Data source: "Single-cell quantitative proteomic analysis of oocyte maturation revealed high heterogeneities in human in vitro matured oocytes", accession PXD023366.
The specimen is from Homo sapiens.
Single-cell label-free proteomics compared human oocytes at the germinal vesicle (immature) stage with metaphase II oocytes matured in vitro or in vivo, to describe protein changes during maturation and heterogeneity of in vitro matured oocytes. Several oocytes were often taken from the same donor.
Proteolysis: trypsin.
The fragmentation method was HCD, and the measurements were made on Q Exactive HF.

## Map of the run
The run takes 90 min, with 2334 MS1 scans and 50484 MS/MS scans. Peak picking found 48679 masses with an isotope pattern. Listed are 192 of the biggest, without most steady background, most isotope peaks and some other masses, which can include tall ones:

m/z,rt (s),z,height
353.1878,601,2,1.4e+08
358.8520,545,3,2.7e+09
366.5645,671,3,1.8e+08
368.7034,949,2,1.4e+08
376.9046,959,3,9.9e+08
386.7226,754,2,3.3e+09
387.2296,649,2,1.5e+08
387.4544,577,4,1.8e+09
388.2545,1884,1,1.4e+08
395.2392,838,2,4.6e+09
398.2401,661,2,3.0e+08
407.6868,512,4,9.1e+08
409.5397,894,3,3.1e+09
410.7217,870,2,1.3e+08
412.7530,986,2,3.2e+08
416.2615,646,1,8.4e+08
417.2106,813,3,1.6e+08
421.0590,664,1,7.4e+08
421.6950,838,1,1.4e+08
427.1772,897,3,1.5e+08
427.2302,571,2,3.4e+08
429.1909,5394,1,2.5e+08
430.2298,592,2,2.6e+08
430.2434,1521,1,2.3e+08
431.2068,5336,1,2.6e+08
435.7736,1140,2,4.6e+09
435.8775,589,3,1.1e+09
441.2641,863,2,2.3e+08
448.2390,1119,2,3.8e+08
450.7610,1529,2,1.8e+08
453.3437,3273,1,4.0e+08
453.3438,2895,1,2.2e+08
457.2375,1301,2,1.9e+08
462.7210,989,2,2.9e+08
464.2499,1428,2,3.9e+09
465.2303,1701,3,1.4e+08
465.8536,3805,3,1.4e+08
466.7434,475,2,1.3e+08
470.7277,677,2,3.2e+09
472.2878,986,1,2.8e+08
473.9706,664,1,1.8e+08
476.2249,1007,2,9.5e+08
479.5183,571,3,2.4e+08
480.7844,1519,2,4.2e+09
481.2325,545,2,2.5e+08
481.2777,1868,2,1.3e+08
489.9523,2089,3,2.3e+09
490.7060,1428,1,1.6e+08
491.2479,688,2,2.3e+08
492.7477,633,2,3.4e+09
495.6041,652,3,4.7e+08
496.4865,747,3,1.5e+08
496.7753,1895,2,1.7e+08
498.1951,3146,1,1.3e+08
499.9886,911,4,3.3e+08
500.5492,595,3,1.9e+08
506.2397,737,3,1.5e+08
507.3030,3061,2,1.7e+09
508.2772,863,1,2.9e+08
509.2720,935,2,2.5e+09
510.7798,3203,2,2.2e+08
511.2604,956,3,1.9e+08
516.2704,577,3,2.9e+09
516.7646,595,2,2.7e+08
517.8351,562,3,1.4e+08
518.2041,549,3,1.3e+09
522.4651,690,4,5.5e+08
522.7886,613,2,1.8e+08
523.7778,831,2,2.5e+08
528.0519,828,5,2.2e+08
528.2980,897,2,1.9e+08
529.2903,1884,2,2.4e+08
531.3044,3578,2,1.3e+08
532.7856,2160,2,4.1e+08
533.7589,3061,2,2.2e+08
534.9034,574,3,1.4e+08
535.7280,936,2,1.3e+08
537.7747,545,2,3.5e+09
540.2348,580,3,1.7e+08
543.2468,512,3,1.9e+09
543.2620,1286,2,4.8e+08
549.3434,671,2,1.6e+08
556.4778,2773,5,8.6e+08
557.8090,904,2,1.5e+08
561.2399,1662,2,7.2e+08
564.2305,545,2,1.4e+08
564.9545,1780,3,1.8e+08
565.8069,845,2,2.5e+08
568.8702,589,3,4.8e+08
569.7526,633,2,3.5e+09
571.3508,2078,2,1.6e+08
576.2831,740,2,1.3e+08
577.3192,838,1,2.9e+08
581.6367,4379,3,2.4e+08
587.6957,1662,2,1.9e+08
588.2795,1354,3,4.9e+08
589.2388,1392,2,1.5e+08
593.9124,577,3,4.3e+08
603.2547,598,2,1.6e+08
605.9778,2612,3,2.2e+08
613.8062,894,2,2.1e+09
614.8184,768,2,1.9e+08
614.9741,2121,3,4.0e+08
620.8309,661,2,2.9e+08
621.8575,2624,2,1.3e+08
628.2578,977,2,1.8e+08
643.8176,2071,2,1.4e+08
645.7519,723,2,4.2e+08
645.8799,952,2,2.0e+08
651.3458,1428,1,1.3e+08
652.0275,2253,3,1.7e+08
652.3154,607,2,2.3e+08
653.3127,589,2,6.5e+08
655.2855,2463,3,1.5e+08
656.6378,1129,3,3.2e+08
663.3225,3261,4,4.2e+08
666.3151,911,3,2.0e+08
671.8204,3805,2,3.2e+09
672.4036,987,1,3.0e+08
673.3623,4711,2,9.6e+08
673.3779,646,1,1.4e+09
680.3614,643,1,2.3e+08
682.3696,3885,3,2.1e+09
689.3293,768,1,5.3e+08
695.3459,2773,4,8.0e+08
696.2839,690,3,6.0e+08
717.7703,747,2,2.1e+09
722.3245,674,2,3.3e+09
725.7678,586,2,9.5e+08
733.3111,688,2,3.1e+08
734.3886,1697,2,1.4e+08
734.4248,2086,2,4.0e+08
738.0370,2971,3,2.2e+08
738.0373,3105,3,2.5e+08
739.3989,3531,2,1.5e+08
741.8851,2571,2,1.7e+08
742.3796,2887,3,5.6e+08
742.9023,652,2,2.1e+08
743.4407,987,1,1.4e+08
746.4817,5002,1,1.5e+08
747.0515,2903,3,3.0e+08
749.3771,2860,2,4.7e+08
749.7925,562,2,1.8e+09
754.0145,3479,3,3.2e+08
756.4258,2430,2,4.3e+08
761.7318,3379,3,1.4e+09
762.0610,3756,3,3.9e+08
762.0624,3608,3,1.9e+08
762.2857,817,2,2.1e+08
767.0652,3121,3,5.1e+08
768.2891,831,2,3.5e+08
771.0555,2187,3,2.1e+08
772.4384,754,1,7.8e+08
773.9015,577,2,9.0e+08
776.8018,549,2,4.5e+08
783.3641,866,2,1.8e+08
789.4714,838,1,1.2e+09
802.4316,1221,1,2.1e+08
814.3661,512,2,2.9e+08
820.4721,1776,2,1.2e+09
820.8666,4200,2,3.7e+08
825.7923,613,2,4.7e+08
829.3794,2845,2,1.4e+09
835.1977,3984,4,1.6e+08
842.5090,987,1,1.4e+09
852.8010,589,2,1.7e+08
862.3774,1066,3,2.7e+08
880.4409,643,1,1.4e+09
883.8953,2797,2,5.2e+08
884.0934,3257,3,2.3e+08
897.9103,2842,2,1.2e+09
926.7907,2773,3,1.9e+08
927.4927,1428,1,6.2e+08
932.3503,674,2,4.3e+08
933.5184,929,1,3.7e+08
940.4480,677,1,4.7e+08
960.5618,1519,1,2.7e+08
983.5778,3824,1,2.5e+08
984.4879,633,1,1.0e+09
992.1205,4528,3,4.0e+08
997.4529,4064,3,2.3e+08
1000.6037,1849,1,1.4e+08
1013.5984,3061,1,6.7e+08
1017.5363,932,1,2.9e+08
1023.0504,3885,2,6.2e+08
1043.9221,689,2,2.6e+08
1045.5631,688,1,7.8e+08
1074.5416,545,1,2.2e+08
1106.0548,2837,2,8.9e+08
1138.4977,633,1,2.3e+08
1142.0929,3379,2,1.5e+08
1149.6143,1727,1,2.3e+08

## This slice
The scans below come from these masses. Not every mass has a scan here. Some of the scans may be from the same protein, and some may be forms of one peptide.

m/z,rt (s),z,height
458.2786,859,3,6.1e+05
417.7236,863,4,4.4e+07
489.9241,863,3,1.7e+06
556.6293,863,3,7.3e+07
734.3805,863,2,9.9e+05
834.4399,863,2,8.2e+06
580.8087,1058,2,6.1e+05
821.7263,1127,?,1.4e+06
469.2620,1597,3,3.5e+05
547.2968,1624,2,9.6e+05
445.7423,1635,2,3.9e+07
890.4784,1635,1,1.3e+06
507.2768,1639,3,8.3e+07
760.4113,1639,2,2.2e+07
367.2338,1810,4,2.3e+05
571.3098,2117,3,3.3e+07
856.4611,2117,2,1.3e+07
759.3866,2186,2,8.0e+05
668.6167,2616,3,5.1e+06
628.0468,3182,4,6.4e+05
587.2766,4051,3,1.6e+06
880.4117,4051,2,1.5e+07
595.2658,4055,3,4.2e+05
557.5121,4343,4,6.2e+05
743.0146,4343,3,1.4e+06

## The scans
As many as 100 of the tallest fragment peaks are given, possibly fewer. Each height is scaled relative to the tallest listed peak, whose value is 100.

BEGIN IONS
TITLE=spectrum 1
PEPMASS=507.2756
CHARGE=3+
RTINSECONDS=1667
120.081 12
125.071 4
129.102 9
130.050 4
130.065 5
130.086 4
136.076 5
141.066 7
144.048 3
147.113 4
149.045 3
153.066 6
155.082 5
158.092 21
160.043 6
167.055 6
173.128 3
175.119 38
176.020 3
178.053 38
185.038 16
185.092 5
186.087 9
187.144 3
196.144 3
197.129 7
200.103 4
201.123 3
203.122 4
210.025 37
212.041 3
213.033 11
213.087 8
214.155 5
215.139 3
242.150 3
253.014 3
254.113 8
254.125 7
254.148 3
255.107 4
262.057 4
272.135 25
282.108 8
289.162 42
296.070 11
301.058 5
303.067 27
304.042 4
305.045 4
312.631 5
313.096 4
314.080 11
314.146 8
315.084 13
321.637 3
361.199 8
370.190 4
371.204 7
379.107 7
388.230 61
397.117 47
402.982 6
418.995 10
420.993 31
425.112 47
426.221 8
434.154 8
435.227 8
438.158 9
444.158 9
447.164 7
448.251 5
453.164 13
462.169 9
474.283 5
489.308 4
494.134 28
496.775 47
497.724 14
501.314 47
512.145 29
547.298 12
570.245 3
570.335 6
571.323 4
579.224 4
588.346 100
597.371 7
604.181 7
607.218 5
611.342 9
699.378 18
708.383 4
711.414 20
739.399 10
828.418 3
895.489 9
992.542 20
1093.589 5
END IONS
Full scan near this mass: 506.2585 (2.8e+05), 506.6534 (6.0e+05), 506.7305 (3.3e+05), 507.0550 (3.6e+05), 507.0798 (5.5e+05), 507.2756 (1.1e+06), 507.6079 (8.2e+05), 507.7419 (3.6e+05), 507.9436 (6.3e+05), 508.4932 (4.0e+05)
Best match: NAQITPGVQHLWR [high, 99%]
Ions assigned:
* 158.09 = a2
* 175.12 = y1
* 186.09 = b2
* 314.15 = b3
* 361.20 = y2
* 448.25 = y7 2+
* 474.28 = y3
* 496.78 = y8 2+
* 547.30 = y9 2+
* 611.34 = y4
* 739.40 = y5
* 895.49 = y7
* 992.54 = y8
* 1093.59 = y9

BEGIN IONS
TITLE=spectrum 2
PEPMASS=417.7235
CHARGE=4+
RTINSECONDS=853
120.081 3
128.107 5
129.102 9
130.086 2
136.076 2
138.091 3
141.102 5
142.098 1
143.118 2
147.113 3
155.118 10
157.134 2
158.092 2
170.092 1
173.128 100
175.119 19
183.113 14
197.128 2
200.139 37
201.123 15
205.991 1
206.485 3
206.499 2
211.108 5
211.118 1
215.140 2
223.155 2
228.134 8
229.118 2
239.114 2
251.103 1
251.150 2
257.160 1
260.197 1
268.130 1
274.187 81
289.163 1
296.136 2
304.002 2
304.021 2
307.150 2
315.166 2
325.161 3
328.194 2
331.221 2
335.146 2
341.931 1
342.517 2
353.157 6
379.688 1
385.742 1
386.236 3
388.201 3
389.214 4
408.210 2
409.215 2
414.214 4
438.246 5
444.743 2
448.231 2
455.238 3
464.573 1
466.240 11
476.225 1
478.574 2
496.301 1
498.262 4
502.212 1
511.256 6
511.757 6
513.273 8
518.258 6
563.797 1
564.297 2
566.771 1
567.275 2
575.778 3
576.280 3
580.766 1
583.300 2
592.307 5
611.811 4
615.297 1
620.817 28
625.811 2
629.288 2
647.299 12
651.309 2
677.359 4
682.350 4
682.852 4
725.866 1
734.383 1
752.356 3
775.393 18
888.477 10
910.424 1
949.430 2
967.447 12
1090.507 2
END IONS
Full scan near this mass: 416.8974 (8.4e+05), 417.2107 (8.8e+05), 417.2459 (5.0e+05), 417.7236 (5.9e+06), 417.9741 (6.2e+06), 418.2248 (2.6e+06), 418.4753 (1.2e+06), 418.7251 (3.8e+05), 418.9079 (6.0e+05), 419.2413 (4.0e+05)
Best match: SLNLGGTHLKEEDVR [high, 99%]
Ions assigned:
* 158.09 = y1-NH3
* 173.13 = a2
* 175.12 = y1
* 183.11 = b2-H2O
* 200.14 = internal LN-CO
* 201.12 = b2
* 211.12 = internal TH-CO
* 223.16 = internal HL-CO
* 228.13 = internal LN
* 239.11 = internal TH
* 251.15 = internal HL
* 257.16 = y2-NH3
* 274.19 = y2
* 296.14 = internal GTH
* 315.17 = b3
* 342.52 = y8 3+
* 353.16 = internal GGTH
* 379.69 = y6-NH3 2+
* 388.20 = y6 2+
* 389.21 = y3
* 414.21 = y11 3+
* 444.74 = y7 2+
* 502.21 = internal KEED
* 513.27 = y8 2+
* 518.26 = y4
* 563.80 = y9 2+
* 564.30 = y9 2+ isotope
* 583.30 = y10-H2O 2+
* 592.31 = y10 2+
* 611.81 = y11-H2O 2+
* 620.82 = y11 2+
* 629.29 = y5-H2O
* 647.30 = y5
* 677.36 = y12 2+
* 725.87 = y13-NH3 2+
* 734.38 = y13 2+
* 775.39 = y6
* 888.48 = y7

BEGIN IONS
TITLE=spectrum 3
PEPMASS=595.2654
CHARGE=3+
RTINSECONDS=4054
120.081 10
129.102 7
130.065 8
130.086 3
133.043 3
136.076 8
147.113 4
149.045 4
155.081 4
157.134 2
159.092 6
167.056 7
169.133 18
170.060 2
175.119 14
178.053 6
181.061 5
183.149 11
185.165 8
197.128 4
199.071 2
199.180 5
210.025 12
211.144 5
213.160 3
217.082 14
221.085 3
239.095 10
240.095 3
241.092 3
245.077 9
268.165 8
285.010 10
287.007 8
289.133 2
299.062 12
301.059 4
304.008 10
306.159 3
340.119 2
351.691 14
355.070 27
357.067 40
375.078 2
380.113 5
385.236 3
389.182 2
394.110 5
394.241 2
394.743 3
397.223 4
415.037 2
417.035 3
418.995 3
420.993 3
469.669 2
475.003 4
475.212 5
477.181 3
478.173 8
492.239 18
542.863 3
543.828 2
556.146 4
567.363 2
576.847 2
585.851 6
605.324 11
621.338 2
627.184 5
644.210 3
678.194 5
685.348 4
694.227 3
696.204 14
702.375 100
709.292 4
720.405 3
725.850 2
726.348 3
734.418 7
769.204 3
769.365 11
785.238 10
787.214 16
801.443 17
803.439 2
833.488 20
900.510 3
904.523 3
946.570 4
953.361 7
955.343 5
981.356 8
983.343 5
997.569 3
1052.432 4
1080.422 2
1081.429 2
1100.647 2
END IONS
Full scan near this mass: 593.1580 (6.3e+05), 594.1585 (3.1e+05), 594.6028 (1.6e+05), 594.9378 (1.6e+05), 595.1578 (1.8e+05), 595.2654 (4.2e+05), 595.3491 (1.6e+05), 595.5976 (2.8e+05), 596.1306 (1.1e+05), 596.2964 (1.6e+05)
Best match: DESAEAC[+57.0215]PVVPLWMR with an aluminium ion in place of three protons (+23.958 Da); the site is not settled [fairly high, 90%]
Ions assigned:
* 133.04 = Imm-C(cam)
* 159.09 = Imm-W
* 175.12 = y1
* 217.08 = a2
* 245.08 = b2
* 289.13 = y2-NH3
* 306.16 = y2
* 351.69 = y5 2+
* 397.22 = internal PLW
* 475.21 = y3-NH3
* 492.24 = y3
* 556.15 = b5
* 605.32 = y4
* 627.18 = b6
* 685.35 = y5-NH3
* 702.38 = y5
* 769.20 = b7-H2O
* 787.21 = b7
* 801.44 = y6
* 900.51 = y7
* 955.34 = a9
* 983.34 = b9
* 997.57 = y8

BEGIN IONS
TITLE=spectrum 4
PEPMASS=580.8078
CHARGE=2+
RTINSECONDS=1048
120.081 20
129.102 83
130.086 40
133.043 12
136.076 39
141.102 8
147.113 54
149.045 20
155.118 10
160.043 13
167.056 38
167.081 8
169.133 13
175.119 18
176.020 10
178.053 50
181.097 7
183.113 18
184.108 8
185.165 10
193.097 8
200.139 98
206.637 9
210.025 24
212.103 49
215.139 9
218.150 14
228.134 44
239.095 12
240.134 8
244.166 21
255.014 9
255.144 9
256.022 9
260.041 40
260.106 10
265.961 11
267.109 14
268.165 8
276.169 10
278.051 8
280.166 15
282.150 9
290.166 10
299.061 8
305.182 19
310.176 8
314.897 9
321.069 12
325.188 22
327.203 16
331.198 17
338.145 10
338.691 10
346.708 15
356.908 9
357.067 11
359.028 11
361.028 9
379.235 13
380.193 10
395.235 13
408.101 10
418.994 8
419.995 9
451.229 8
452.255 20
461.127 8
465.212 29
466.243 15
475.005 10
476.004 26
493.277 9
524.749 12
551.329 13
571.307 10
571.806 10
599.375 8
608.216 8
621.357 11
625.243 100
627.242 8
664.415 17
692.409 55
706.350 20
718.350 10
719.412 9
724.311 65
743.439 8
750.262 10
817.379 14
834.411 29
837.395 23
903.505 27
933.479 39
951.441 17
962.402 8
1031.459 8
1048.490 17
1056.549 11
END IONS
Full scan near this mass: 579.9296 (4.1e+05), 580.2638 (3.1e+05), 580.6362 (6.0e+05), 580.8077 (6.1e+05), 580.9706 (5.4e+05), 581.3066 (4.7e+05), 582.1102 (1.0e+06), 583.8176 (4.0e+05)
Best match: NLVQNNFSPK [high, 99%]
Ions assigned:
* 120.08 = Imm-F
* 129.10 = y1-H2O
* 130.09 = y1-NH3
* 147.11 = y1
* 200.14 = a2
* 228.13 = b2
* 244.17 = y2
* 310.18 = b3-NH3
* 327.20 = b3
* 331.20 = y3
* 571.81 = precursor-H2O 2+
* 706.35 = y6
* 817.38 = y7-NH3
* 834.41 = y7
* 933.48 = y8

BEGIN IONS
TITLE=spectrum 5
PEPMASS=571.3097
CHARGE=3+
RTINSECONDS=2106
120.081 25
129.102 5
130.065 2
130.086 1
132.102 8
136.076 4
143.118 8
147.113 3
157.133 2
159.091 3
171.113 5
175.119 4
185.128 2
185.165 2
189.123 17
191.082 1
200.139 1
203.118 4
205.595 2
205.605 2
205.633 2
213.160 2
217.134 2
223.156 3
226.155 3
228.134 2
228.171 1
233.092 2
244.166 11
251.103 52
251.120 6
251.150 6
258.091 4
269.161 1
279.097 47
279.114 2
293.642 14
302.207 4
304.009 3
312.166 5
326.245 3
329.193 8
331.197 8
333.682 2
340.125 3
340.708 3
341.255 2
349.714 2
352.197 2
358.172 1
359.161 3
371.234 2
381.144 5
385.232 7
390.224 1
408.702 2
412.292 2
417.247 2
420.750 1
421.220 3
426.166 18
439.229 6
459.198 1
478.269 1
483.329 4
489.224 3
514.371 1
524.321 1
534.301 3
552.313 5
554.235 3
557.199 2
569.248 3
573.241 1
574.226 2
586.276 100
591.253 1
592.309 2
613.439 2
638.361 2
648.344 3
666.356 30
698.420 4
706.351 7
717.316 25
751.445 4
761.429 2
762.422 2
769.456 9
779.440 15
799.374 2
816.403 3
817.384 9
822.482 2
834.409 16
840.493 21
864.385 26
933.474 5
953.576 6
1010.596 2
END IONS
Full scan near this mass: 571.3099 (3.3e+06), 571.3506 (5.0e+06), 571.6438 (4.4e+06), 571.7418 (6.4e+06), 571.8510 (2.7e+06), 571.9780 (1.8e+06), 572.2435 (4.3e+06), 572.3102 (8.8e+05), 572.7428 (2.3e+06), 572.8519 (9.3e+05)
Relative to scan 4, this peptide measures about 551.31 Da heavier. The peaks in common include that scan's y1, y2, y3, y6, y7 and y8. Shifted by that mass: that scan's b2 to 779.44 (b7 here).
Best match: HLTSLNLVQNNFSPK [high, 99%]
Ions assigned:
* 120.08 = Imm-F
* 129.10 = y1-H2O
* 130.09 = y1-NH3
* 147.11 = y1
* 223.16 = a2
* 226.16 = y2-H2O
* 244.17 = y2
* 251.15 = b2
* 331.20 = y3
* 333.68 = b6 2+
* 352.20 = b3
* 390.22 = b7 2+
* 408.70 = y7-H2O 2+
* 421.22 = b4-H2O
* 439.23 = b4
* 478.27 = y4
* 524.32 = a5
* 534.30 = b5-H2O
* 552.31 = b5
* 592.31 = y5
* 638.36 = a6
* 648.34 = b6-H2O
* 666.36 = b6
* 706.35 = y6
* 751.45 = a7
* 761.43 = b7-H2O
* 779.44 = b7
* 816.40 = y7-H2O
* 817.38 = y7-NH3
* 834.41 = y7
* 933.47 = y8
Further peaks fit a co-eluting peptide: KLVAASQAALGL [z=2] - y1 132.10, y2 189.12, y3 302.21, b3 341.26, b4 412.29, b5 483.33, b7 698.42, b8 769.46, b9 840.49, b10 953.58, b11 1010.60

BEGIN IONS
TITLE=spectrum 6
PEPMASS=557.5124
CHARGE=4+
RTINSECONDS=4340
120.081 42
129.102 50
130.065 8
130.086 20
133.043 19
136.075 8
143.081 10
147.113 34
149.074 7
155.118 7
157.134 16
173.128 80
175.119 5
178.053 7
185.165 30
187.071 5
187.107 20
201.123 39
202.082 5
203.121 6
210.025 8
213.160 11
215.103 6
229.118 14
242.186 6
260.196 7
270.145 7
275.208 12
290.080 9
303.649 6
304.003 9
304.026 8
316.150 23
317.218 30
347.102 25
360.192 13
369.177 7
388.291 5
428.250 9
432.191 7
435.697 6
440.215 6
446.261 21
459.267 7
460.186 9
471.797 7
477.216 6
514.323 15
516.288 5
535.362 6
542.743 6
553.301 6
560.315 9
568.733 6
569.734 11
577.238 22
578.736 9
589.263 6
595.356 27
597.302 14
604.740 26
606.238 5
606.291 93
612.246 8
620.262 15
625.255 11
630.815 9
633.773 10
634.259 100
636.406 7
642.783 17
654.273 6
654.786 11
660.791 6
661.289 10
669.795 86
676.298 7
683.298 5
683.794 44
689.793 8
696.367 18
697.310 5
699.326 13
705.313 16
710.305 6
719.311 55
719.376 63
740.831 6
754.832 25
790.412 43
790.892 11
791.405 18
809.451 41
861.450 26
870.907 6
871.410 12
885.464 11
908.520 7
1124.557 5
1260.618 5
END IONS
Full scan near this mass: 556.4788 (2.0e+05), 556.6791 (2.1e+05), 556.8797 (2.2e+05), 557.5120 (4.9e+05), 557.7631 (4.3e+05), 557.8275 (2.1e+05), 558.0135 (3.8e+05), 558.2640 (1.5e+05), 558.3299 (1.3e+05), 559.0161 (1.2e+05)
Best match: SLDLTDNALGDGGVAALC[+57.0215]EGLK with a calcium ion in place of two protons (+37.947 Da); the site is not settled [fairly high, 90%]
Ions assigned:
* 129.10 = y1-H2O
* 130.09 = y1-NH3
* 133.04 = Imm-C(cam)
* 147.11 = y1
* 173.13 = a2
* 201.12 = b2
* 242.19 = y2-H2O
* 260.20 = y2
* 303.65 = y5 2+
* 316.15 = b3
* 317.22 = y3
* 347.10 = internal C[+57.0215]EG
* 360.19 = y6 2+
* 428.25 = y4-H2O
* 446.26 = y4
* 460.19 = internal LC[+57.0215]EG
* 589.26 = y5-NH3
* 606.29 = y5
* 633.77 = y13-H2O 2+
* 642.78 = y13 2+
* 699.33 = y14 2+
* 719.38 = y6
* 790.41 = y7
* 861.45 = y8

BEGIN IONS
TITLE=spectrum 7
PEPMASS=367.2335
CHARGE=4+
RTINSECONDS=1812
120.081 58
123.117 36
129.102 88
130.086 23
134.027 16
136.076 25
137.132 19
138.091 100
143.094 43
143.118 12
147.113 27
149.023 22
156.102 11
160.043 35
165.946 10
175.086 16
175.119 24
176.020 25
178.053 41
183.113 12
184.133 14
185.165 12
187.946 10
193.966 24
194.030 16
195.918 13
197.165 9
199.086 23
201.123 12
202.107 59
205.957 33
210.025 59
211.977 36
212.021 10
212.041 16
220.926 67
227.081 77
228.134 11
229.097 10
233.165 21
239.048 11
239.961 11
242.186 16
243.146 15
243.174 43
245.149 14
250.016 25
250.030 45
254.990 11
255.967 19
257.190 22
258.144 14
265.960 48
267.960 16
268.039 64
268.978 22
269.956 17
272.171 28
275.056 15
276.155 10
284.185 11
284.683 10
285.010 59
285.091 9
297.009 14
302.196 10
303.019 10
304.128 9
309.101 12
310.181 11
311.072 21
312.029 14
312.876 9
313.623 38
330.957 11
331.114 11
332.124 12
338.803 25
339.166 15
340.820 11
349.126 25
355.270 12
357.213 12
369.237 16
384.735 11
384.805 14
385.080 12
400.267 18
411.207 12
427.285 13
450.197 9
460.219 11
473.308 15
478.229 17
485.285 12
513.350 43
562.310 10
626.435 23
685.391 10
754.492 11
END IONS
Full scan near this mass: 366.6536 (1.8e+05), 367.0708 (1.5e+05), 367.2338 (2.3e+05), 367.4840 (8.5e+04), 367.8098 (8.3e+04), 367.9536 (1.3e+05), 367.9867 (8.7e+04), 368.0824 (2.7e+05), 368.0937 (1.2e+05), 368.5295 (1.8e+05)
Best match: KLLEEVQLLKPR [fairly high, 90%]
Ions assigned:
* 175.12 = y1
* 242.19 = b2
* 272.17 = y2
* 355.27 = b3
* 369.24 = y6-NH3 2+
* 400.27 = y3
* 427.29 = y7 2+
* 513.35 = y4
* 626.44 = y5
* 754.49 = y6

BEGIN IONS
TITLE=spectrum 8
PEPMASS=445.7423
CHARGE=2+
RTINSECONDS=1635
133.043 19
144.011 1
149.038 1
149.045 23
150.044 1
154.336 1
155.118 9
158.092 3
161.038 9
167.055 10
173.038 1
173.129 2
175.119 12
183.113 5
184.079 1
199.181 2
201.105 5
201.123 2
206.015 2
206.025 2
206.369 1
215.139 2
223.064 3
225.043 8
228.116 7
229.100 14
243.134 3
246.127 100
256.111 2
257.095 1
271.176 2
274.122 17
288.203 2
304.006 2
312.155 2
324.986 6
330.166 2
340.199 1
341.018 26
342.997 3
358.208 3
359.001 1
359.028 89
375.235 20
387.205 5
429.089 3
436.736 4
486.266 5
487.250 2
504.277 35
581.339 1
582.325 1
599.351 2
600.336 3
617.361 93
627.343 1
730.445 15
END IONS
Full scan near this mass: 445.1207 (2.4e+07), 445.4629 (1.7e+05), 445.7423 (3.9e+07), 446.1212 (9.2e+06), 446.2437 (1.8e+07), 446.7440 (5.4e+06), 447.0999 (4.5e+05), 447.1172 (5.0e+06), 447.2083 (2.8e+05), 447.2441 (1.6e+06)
Best match: C[+57.0215]LLESLR [high, 99%]
Ions assigned:
* 133.04 = a1
* 158.09 = y1-NH3
* 173.13 = internal SL-CO
* 175.12 = y1
* 183.11 = internal SL-H2O
* 201.12 = internal SL
* 215.14 = internal LE-CO
* 243.13 = internal LE
* 246.13 = a2
* 256.11 = b2-H2O
* 271.18 = y2-NH3
* 274.12 = b2
* 288.20 = y2
* 312.16 = internal LES-H2O
* 330.17 = internal LES
* 358.21 = y3-NH3
* 375.24 = y3
* 387.21 = b3
* 436.74 = precursor-H2O 2+
* 486.27 = y4-H2O
* 487.25 = y4-NH3
* 504.28 = y4
* 599.35 = y5-H2O
* 600.34 = y5-NH3
* 617.36 = y5
* 730.45 = y6

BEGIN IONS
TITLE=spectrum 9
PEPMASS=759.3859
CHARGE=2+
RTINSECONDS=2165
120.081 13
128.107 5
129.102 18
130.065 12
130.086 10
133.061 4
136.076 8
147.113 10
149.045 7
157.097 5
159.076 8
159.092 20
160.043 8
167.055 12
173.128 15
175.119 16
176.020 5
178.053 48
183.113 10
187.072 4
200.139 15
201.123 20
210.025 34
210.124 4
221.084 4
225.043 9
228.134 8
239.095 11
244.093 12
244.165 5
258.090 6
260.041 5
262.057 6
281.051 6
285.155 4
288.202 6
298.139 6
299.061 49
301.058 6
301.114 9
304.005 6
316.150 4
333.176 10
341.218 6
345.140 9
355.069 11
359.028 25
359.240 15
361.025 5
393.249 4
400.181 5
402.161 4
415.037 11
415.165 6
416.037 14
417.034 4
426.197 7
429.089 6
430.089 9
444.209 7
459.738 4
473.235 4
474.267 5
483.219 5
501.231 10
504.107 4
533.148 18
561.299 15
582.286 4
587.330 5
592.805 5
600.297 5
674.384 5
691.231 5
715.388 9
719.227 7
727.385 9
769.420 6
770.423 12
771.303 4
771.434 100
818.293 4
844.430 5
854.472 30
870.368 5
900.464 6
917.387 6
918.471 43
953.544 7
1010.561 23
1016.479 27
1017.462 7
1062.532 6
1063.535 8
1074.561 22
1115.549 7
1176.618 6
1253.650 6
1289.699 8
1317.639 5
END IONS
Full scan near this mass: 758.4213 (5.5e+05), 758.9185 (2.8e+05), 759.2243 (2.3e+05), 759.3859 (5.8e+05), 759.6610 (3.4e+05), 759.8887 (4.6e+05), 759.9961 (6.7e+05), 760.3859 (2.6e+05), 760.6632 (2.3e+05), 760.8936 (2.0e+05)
Best match: VTDQGVM[+15.9949]PLSDALR [high, 99%]
Ions assigned:
* 173.13 = a2
* 175.12 = y1
* 183.11 = b2-H2O
* 201.12 = b2
* 285.16 = internal QGV
* 288.20 = y2
* 298.14 = b3-H2O
* 301.11 = internal DQG
* 316.15 = b3
* 345.14 = internal TDQ
* 359.24 = y3
* 400.18 = internal DQGV
* 402.16 = internal TDQG
* 426.20 = b4-H2O
* 444.21 = b4
* 459.74 = y8 2+
* 473.24 = a5
* 474.27 = y4
* 483.22 = b5-H2O
* 501.23 = b5
* 561.30 = y5
* 582.29 = b6-H2O
* 592.81 = y11-H2O 2+
* 600.30 = b6
* 674.38 = y6
* 727.39 = precursor-CH4SO 2+
* 771.43 = y7
* 854.47 = y8-CH4SO
* 900.46 = y8-H2O
* 918.47 = y8
* 953.54 = y9-CH4SO
* 1010.56 = y10-CH4SO
* 1074.56 = y10
* 1253.65 = y12-CH4SO
* 1317.64 = y12
Further peaks fit a co-eluting peptide: VGTGEPC[+57.0215]C[+57.0215]DWVGDEGAGHFVK [z=3] - y1 147.11, b2 157.10, y3 393.25, y5 587.33, y7 715.39, y8 844.43, y10 1016.48, y11 1115.55

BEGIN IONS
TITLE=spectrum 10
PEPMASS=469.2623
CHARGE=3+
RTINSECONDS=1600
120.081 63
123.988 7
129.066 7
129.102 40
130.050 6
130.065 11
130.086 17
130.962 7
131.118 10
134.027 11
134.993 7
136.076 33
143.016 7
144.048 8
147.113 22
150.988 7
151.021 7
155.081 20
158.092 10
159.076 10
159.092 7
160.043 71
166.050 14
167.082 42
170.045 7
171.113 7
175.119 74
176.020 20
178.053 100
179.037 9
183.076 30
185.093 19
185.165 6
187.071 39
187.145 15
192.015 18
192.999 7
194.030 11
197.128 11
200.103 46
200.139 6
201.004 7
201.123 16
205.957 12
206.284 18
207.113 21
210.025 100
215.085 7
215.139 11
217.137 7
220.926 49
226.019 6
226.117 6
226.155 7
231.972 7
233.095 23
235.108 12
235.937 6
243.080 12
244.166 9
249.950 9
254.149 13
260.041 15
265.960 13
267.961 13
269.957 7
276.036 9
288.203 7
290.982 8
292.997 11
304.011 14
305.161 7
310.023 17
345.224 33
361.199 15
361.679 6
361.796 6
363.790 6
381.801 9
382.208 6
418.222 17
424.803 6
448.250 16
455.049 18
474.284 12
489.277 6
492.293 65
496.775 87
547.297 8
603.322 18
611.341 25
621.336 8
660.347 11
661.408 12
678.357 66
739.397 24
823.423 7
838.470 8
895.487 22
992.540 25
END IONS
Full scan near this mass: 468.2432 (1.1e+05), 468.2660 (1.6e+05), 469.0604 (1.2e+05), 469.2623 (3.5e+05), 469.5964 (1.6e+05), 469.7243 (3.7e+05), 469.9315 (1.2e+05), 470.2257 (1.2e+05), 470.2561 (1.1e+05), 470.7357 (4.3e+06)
Against scan 1, the neutral mass is about 114.04 Da lighter. Shared peaks include scan 1's y3, y4, y5, y7, y7 2+, y8, y8 2+ and y9 2+. Shifted by that mass: that scan's b3 to 200.10 (b2 here).
Best match: AQITPGVQHLWR [high, 99%]
Ions assigned:
* 158.09 = y1-NH3
* 159.09 = Imm-W
* 175.12 = y1
* 183.08 = b2-NH3
* 200.10 = b2
* 254.15 = internal PGV
* 361.20 = y2
* 382.21 = internal PGVQ
* 448.25 = y7 2+
* 474.28 = y3
* 496.78 = y8 2+
* 547.30 = y9 2+
* 611.34 = y4
* 739.40 = y5
* 838.47 = y6
* 895.49 = y7
* 992.54 = y8

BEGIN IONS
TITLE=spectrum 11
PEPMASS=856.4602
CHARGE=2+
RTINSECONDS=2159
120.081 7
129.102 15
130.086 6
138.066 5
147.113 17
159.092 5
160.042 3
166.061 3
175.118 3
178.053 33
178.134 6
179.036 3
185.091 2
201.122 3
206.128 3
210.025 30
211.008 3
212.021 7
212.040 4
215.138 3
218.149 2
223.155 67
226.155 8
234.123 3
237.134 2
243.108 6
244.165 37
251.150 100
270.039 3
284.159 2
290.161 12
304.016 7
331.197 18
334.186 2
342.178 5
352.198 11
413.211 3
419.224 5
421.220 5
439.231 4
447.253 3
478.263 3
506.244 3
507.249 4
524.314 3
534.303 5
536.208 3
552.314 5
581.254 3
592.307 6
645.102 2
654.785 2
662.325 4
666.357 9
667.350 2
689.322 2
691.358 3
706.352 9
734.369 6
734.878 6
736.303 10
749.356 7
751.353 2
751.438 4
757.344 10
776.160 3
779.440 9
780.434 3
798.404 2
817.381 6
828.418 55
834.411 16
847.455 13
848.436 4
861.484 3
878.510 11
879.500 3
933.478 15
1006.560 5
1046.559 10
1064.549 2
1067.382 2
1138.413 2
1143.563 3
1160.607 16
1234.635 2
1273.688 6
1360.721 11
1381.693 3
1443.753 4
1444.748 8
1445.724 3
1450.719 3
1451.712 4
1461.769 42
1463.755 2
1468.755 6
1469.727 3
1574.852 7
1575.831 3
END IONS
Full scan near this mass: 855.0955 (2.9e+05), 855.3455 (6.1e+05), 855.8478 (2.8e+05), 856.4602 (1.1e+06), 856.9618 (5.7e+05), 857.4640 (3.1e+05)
The same neutral mass as scan 5, in a different charge state. Shared peaks include scan 5's y1, y2, y3, y4, y5, y6, y7 and y8.
Best match: HLTSLNLVQNNFSPK [high, 99%]
Ions assigned:
* 120.08 = Imm-F
* 129.10 = y1-H2O
* 130.09 = y1-NH3
* 147.11 = y1
* 185.09 = internal SP
* 201.12 = internal SL
* 215.14 = internal LT
* 223.16 = a2
* 226.16 = y2-H2O
* 243.11 = internal QN
* 244.17 = y2
* 251.15 = b2
* 331.20 = y3
* 334.19 = b3-H2O
* 342.18 = internal VQN
* 352.20 = b3
* 421.22 = b4-H2O
* 439.23 = b4
* 478.26 = y4
* 534.30 = b5-H2O
* 552.31 = b5
* 592.31 = y5
* 666.36 = b6
* 689.32 = y6-NH3
* 691.36 = b12 2+
* 706.35 = y6
* 734.88 = b13 2+
* 779.44 = b7
* 817.38 = y7-NH3
* 834.41 = y7
* 847.46 = precursor-H2O 2+
* 861.48 = b8-NH3
* 878.51 = b8
* 933.48 = y8
* 1006.56 = b9
* 1046.56 = y9
* 1160.61 = y10
* 1273.69 = y11
* 1360.72 = y12
* 1443.75 = y13-H2O
* 1444.75 = y13-NH3
* 1461.77 = y13
* 1468.76 = b13
* 1574.85 = y14

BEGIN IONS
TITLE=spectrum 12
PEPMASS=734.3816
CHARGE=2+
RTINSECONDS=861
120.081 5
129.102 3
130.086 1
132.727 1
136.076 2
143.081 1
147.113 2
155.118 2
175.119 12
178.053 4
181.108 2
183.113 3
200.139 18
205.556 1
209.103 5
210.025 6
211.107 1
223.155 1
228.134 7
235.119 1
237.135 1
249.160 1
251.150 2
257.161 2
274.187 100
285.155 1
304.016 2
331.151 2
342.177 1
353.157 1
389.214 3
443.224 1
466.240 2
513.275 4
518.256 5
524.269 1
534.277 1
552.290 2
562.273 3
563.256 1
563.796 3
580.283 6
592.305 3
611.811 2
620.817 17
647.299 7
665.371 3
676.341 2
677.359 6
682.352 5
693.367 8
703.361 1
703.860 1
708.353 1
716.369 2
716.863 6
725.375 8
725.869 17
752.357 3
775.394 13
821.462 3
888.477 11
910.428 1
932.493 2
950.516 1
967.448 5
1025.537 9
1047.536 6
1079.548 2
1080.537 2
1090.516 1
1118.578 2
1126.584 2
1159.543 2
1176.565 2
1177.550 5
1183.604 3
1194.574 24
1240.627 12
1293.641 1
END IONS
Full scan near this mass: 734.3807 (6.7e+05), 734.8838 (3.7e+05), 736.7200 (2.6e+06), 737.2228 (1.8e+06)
Relative to scan 2, the neutral mass is about 200.12 Da lighter. The two peak together, so the shorter may have broken off the longer in the ion source. Recurring here: that scan's y5, y6, y7, y8 2+, y9 2+, y10 2+, y11 2+ and y12 2+.
Best match: NLGGTHLKEEDVR [high, 99%]
Ions assigned:
* 175.12 = y1
* 200.14 = a2
* 211.11 = b2-NH3
* 223.16 = internal HL-CO
* 228.13 = b2
* 251.15 = internal HL
* 257.16 = a3
* 274.19 = y2
* 285.16 = b3
* 342.18 = b4
* 353.16 = internal GGTH
* 389.21 = y3
* 443.22 = b5
* 513.28 = y8 2+
* 518.26 = y4
* 552.29 = a6
* 562.27 = b6-H2O
* 563.26 = b6-NH3
* 563.80 = y9 2+
* 580.28 = b6
* 592.31 = y10 2+
* 611.81 = y11-H2O 2+
* 620.82 = y11 2+
* 647.30 = y5
* 665.37 = a7
* 676.34 = b7-NH3
* 677.36 = y12 2+
* 693.37 = b7
* 725.38 = precursor-H2O 2+
* 725.87 = precursor-NH3 2+
* 775.39 = y6
* 821.46 = b8
* 888.48 = y7
* 932.49 = b9-H2O
* 1025.54 = y8
* 1079.55 = b10
* 1126.58 = y9
* 1176.57 = b11-H2O
* 1177.55 = b11-NH3
* 1183.60 = y10
* 1194.57 = b11
* 1240.63 = y11
* 1293.64 = b12

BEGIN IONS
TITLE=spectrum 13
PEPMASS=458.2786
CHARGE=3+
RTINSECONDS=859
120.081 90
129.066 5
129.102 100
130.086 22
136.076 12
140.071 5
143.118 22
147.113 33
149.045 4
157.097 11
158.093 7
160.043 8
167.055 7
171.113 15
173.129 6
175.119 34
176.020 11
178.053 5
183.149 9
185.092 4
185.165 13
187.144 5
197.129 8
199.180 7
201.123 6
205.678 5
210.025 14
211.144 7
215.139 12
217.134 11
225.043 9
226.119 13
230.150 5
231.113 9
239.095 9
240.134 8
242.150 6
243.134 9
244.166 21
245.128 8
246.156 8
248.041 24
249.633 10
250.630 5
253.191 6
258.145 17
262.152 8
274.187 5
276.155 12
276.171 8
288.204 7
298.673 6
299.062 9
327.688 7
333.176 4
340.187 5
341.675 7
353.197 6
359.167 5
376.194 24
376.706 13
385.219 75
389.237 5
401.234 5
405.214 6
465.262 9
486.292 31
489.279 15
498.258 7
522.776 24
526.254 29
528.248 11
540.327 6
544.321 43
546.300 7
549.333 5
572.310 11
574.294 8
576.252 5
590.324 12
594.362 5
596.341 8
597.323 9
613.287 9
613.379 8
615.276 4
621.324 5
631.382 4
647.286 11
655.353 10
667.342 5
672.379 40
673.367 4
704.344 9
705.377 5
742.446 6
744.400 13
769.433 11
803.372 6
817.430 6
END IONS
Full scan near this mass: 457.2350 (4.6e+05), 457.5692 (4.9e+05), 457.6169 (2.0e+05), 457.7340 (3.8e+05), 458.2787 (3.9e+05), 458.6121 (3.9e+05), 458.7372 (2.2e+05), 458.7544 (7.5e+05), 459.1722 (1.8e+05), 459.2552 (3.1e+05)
Best match: FKELLKQPLEK [high, 99%]
Ions assigned:
* 120.08 = Imm-F
* 129.10 = y1-H2O
* 130.09 = y1-NH3
* 147.11 = y1
* 258.15 = y2-H2O
* 276.16 = y2
* 276.17 = b2
* 298.67 = y5-H2O 2+
* 340.19 = internal PLE
* 389.24 = y3
* 405.21 = b3
* 486.29 = y4
* 596.34 = y5-H2O
* 597.32 = y5-NH3
* 613.38 = y10 2+
* 631.38 = b5
* 742.45 = y6

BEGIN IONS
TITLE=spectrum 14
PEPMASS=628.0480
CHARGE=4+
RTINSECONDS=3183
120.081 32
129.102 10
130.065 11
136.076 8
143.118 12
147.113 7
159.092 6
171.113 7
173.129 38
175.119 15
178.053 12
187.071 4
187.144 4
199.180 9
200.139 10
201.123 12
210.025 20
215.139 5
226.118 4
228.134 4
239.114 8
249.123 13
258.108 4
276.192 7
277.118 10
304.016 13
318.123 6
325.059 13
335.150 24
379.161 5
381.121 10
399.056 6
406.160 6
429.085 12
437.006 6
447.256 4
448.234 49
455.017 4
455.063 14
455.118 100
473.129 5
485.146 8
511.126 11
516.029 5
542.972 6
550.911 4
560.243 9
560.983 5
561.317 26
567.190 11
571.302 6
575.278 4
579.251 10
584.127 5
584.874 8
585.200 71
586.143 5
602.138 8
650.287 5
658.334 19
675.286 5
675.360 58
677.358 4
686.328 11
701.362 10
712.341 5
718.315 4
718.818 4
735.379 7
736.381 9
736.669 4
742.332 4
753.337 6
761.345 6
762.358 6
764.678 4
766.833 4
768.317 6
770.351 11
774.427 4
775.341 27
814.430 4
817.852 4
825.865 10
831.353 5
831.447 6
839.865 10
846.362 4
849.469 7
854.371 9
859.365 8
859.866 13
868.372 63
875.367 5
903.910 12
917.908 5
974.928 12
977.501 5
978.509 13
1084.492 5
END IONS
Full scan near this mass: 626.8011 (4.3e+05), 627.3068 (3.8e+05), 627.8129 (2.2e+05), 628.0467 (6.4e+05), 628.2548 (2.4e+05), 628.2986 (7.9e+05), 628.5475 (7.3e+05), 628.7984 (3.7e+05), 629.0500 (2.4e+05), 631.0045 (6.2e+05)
Best match: none found

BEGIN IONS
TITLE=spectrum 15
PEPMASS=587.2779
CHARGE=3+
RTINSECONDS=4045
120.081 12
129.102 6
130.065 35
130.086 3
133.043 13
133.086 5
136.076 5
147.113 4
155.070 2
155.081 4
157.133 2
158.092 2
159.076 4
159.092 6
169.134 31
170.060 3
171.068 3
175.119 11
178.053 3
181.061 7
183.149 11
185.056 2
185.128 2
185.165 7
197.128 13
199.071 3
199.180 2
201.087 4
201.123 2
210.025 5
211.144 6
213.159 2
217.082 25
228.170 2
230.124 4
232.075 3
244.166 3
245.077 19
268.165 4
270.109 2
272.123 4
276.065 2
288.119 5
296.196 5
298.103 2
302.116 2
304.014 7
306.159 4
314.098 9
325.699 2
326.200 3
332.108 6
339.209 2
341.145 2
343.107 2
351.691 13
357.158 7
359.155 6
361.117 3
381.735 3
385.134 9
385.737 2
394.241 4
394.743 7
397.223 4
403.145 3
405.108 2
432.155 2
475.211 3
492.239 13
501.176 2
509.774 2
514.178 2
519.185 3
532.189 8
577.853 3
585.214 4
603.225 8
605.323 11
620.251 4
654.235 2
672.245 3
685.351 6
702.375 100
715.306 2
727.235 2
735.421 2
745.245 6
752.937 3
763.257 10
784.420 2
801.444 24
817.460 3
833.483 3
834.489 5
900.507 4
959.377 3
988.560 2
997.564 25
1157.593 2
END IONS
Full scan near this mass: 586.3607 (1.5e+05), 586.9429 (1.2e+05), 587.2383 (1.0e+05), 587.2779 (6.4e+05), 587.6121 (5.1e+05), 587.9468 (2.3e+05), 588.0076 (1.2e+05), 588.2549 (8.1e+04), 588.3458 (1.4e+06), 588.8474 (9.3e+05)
Relative to scan 3, the neutral mass is about 23.96 Da lighter. The peaks in common include scan 3's y2, y3, y4, y5, y5 2+, y6, y7 and y8. Shifted by that mass: scan 3's b5 to 532.19, b6 to 603.23, b7 to 763.26, b9 to 959.38.
Best match: DESAEAC[+57.0215]PVVPLWMR [high, 99%]
Ions assigned:
* 133.04 = Imm-C(cam)
* 158.09 = y1-NH3
* 159.08 = internal SA
* 159.09 = Imm-W
* 169.13 = internal PV-CO
* 175.12 = y1
* 183.15 = internal PL-CO
* 197.13 = internal PV
* 201.09 = internal AE
* 211.14 = internal PL
* 217.08 = a2
* 232.08 = internal AC[+57.0215]
* 245.08 = b2
* 270.11 = internal ESA-H2O
* 272.12 = internal AEA
* 288.12 = internal ESA
* 296.20 = internal PVV
* 306.16 = y2
* 314.10 = b3-H2O
* 332.11 = b3
* 343.11 = internal EAC[+57.0215]-H2O
* 351.69 = y5 2+
* 357.16 = internal C[+57.0215]PV
* 359.16 = internal SAEA
* 361.12 = internal EAC[+57.0215]
* 385.13 = b4-H2O
* 397.22 = internal PLW
* 403.15 = b4
* 432.16 = internal AEAC[+57.0215]
* 475.21 = y3-NH3
* 492.24 = y3
* 514.18 = b5-H2O
* 532.19 = b5
* 585.21 = b6-H2O
* 603.23 = b6
* 605.32 = y4
* 685.35 = y5-NH3
* 702.38 = y5
* 745.25 = b7-H2O
* 763.26 = b7
* 784.42 = y6-NH3
* 801.44 = y6
* 900.51 = y7
* 959.38 = b9
* 997.56 = y8
* 1157.59 = y9

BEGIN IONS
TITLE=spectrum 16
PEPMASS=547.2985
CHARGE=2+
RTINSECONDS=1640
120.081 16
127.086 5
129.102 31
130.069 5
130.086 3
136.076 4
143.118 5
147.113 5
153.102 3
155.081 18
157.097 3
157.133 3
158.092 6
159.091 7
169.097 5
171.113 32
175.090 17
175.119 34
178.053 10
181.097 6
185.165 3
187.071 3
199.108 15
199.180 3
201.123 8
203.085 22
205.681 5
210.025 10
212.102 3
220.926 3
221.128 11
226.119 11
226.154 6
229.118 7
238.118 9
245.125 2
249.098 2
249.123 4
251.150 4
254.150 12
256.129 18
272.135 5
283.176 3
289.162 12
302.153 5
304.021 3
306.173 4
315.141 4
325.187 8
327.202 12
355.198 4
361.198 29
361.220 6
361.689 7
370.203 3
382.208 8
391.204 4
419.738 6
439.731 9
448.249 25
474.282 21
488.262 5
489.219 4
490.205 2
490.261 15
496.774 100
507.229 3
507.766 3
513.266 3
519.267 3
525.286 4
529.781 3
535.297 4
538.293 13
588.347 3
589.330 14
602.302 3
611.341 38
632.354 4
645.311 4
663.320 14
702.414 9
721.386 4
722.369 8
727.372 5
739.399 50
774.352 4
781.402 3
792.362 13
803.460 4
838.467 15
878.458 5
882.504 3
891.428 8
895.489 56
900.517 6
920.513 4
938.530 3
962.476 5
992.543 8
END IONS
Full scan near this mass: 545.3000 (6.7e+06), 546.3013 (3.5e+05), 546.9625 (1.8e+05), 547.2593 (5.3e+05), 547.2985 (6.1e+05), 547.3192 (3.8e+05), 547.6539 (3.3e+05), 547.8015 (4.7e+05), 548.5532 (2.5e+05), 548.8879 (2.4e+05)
Compared with scan 10, this peptide measures about 312.18 Da lighter. Shared peaks include scan 10's y3, y4, y5, y6, y7, y7 2+, y8 and y8 2+.
Best match: TPGVQHLWR [high, 99%]
Ions assigned:
* 127.09 = internal PG-CO
* 129.10 = internal GV-CO
* 155.08 = internal PG
* 157.10 = internal GV
* 158.09 = y1-NH3
* 159.09 = Imm-W
* 171.11 = a2
* 175.12 = y1
* 181.10 = b2-H2O
* 199.11 = b2
* 238.12 = b3-H2O
* 251.15 = internal HL
* 254.15 = internal PGV
* 256.13 = b3
* 306.17 = y4 2+
* 327.20 = a4
* 355.20 = b4
* 361.20 = y2
* 361.69 = y5-NH3 2+
* 370.20 = y5 2+
* 382.21 = internal PGVQ
* 419.74 = y6 2+
* 439.73 = y7-NH3 2+
* 448.25 = y7 2+
* 474.28 = y3
* 488.26 = y8-NH3 2+
* 496.77 = y8 2+
* 519.27 = internal PGVQH
* 538.29 = precursor-H2O 2+
* 602.30 = b6-H2O
* 611.34 = y4
* 632.35 = internal PGVQHL
* 722.37 = y5-NH3
* 739.40 = y5
* 838.47 = y6
* 878.46 = y7-NH3
* 895.49 = y7
* 992.54 = y8

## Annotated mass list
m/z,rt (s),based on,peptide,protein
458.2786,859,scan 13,FKELLKQPLEK,NLRP9
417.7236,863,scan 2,SLNLGGTHLKEEDVR,NLRP5
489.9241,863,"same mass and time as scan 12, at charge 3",NLGGTHLKEEDVR,NLRP5
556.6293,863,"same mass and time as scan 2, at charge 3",SLNLGGTHLKEEDVR,NLRP5
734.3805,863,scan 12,NLGGTHLKEEDVR,NLRP5
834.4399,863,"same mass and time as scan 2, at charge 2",SLNLGGTHLKEEDVR,NLRP5
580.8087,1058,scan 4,NLVQNNFSPK,NLRP5
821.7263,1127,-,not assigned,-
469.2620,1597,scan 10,AQITPGVQHLWR,NLRP5
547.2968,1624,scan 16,TPGVQHLWR,NLRP5
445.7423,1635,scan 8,C[+57.0215]LLESLR,NLRP5
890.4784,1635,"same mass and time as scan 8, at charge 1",C[+57.0215]LLESLR,NLRP5
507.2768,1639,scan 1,NAQITPGVQHLWR,NLRP5
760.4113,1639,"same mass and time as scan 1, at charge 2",NAQITPGVQHLWR,NLRP5
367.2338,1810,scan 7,KLLEEVQLLKPR,NLRP5
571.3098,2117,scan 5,HLTSLNLVQNNFSPK,NLRP5
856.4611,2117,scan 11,HLTSLNLVQNNFSPK,NLRP5
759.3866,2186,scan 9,VTDQGVM[+15.9949]PLSDALR,NLRP5
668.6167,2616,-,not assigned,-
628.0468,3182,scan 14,not assigned,-
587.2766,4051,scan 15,DESAEAC[+57.0215]PVVPLWMR,NLRP5
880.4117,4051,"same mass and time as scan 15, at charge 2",DESAEAC[+57.0215]PVVPLWMR,NLRP5
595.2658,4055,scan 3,DESAEAC[+57.0215]PVVPLWMR with an aluminium ion in place of three protons (+23.958 Da); the site is not settled,NLRP5
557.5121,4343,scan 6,"SLDLTDNALGDGGVAALC[+57.0215]EGLK, carrying a calcium ion in place of two protons (+37.947 Da) at an undetermined site",NLRP5
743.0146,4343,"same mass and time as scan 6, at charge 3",SLDLTDNALGDGGVAALC[+57.0215]EGLK + a calcium ion in place of two protons (+37.947 Da) (site open),NLRP5

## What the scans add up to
- Scans 1, 2, 3, 4, 5, 6, 7, 8, 9, 10, 11, 12, 15 and 16: 12 peptides of NACHT, LRR and PYD domains-containing protein 5 (NLRP5, P59047). These scans cover residues 747-761, 819-831, 841-855, 866-872, 906-919, 1069-1090, 1123-1137 and 1169-1180 of its 1200 residues.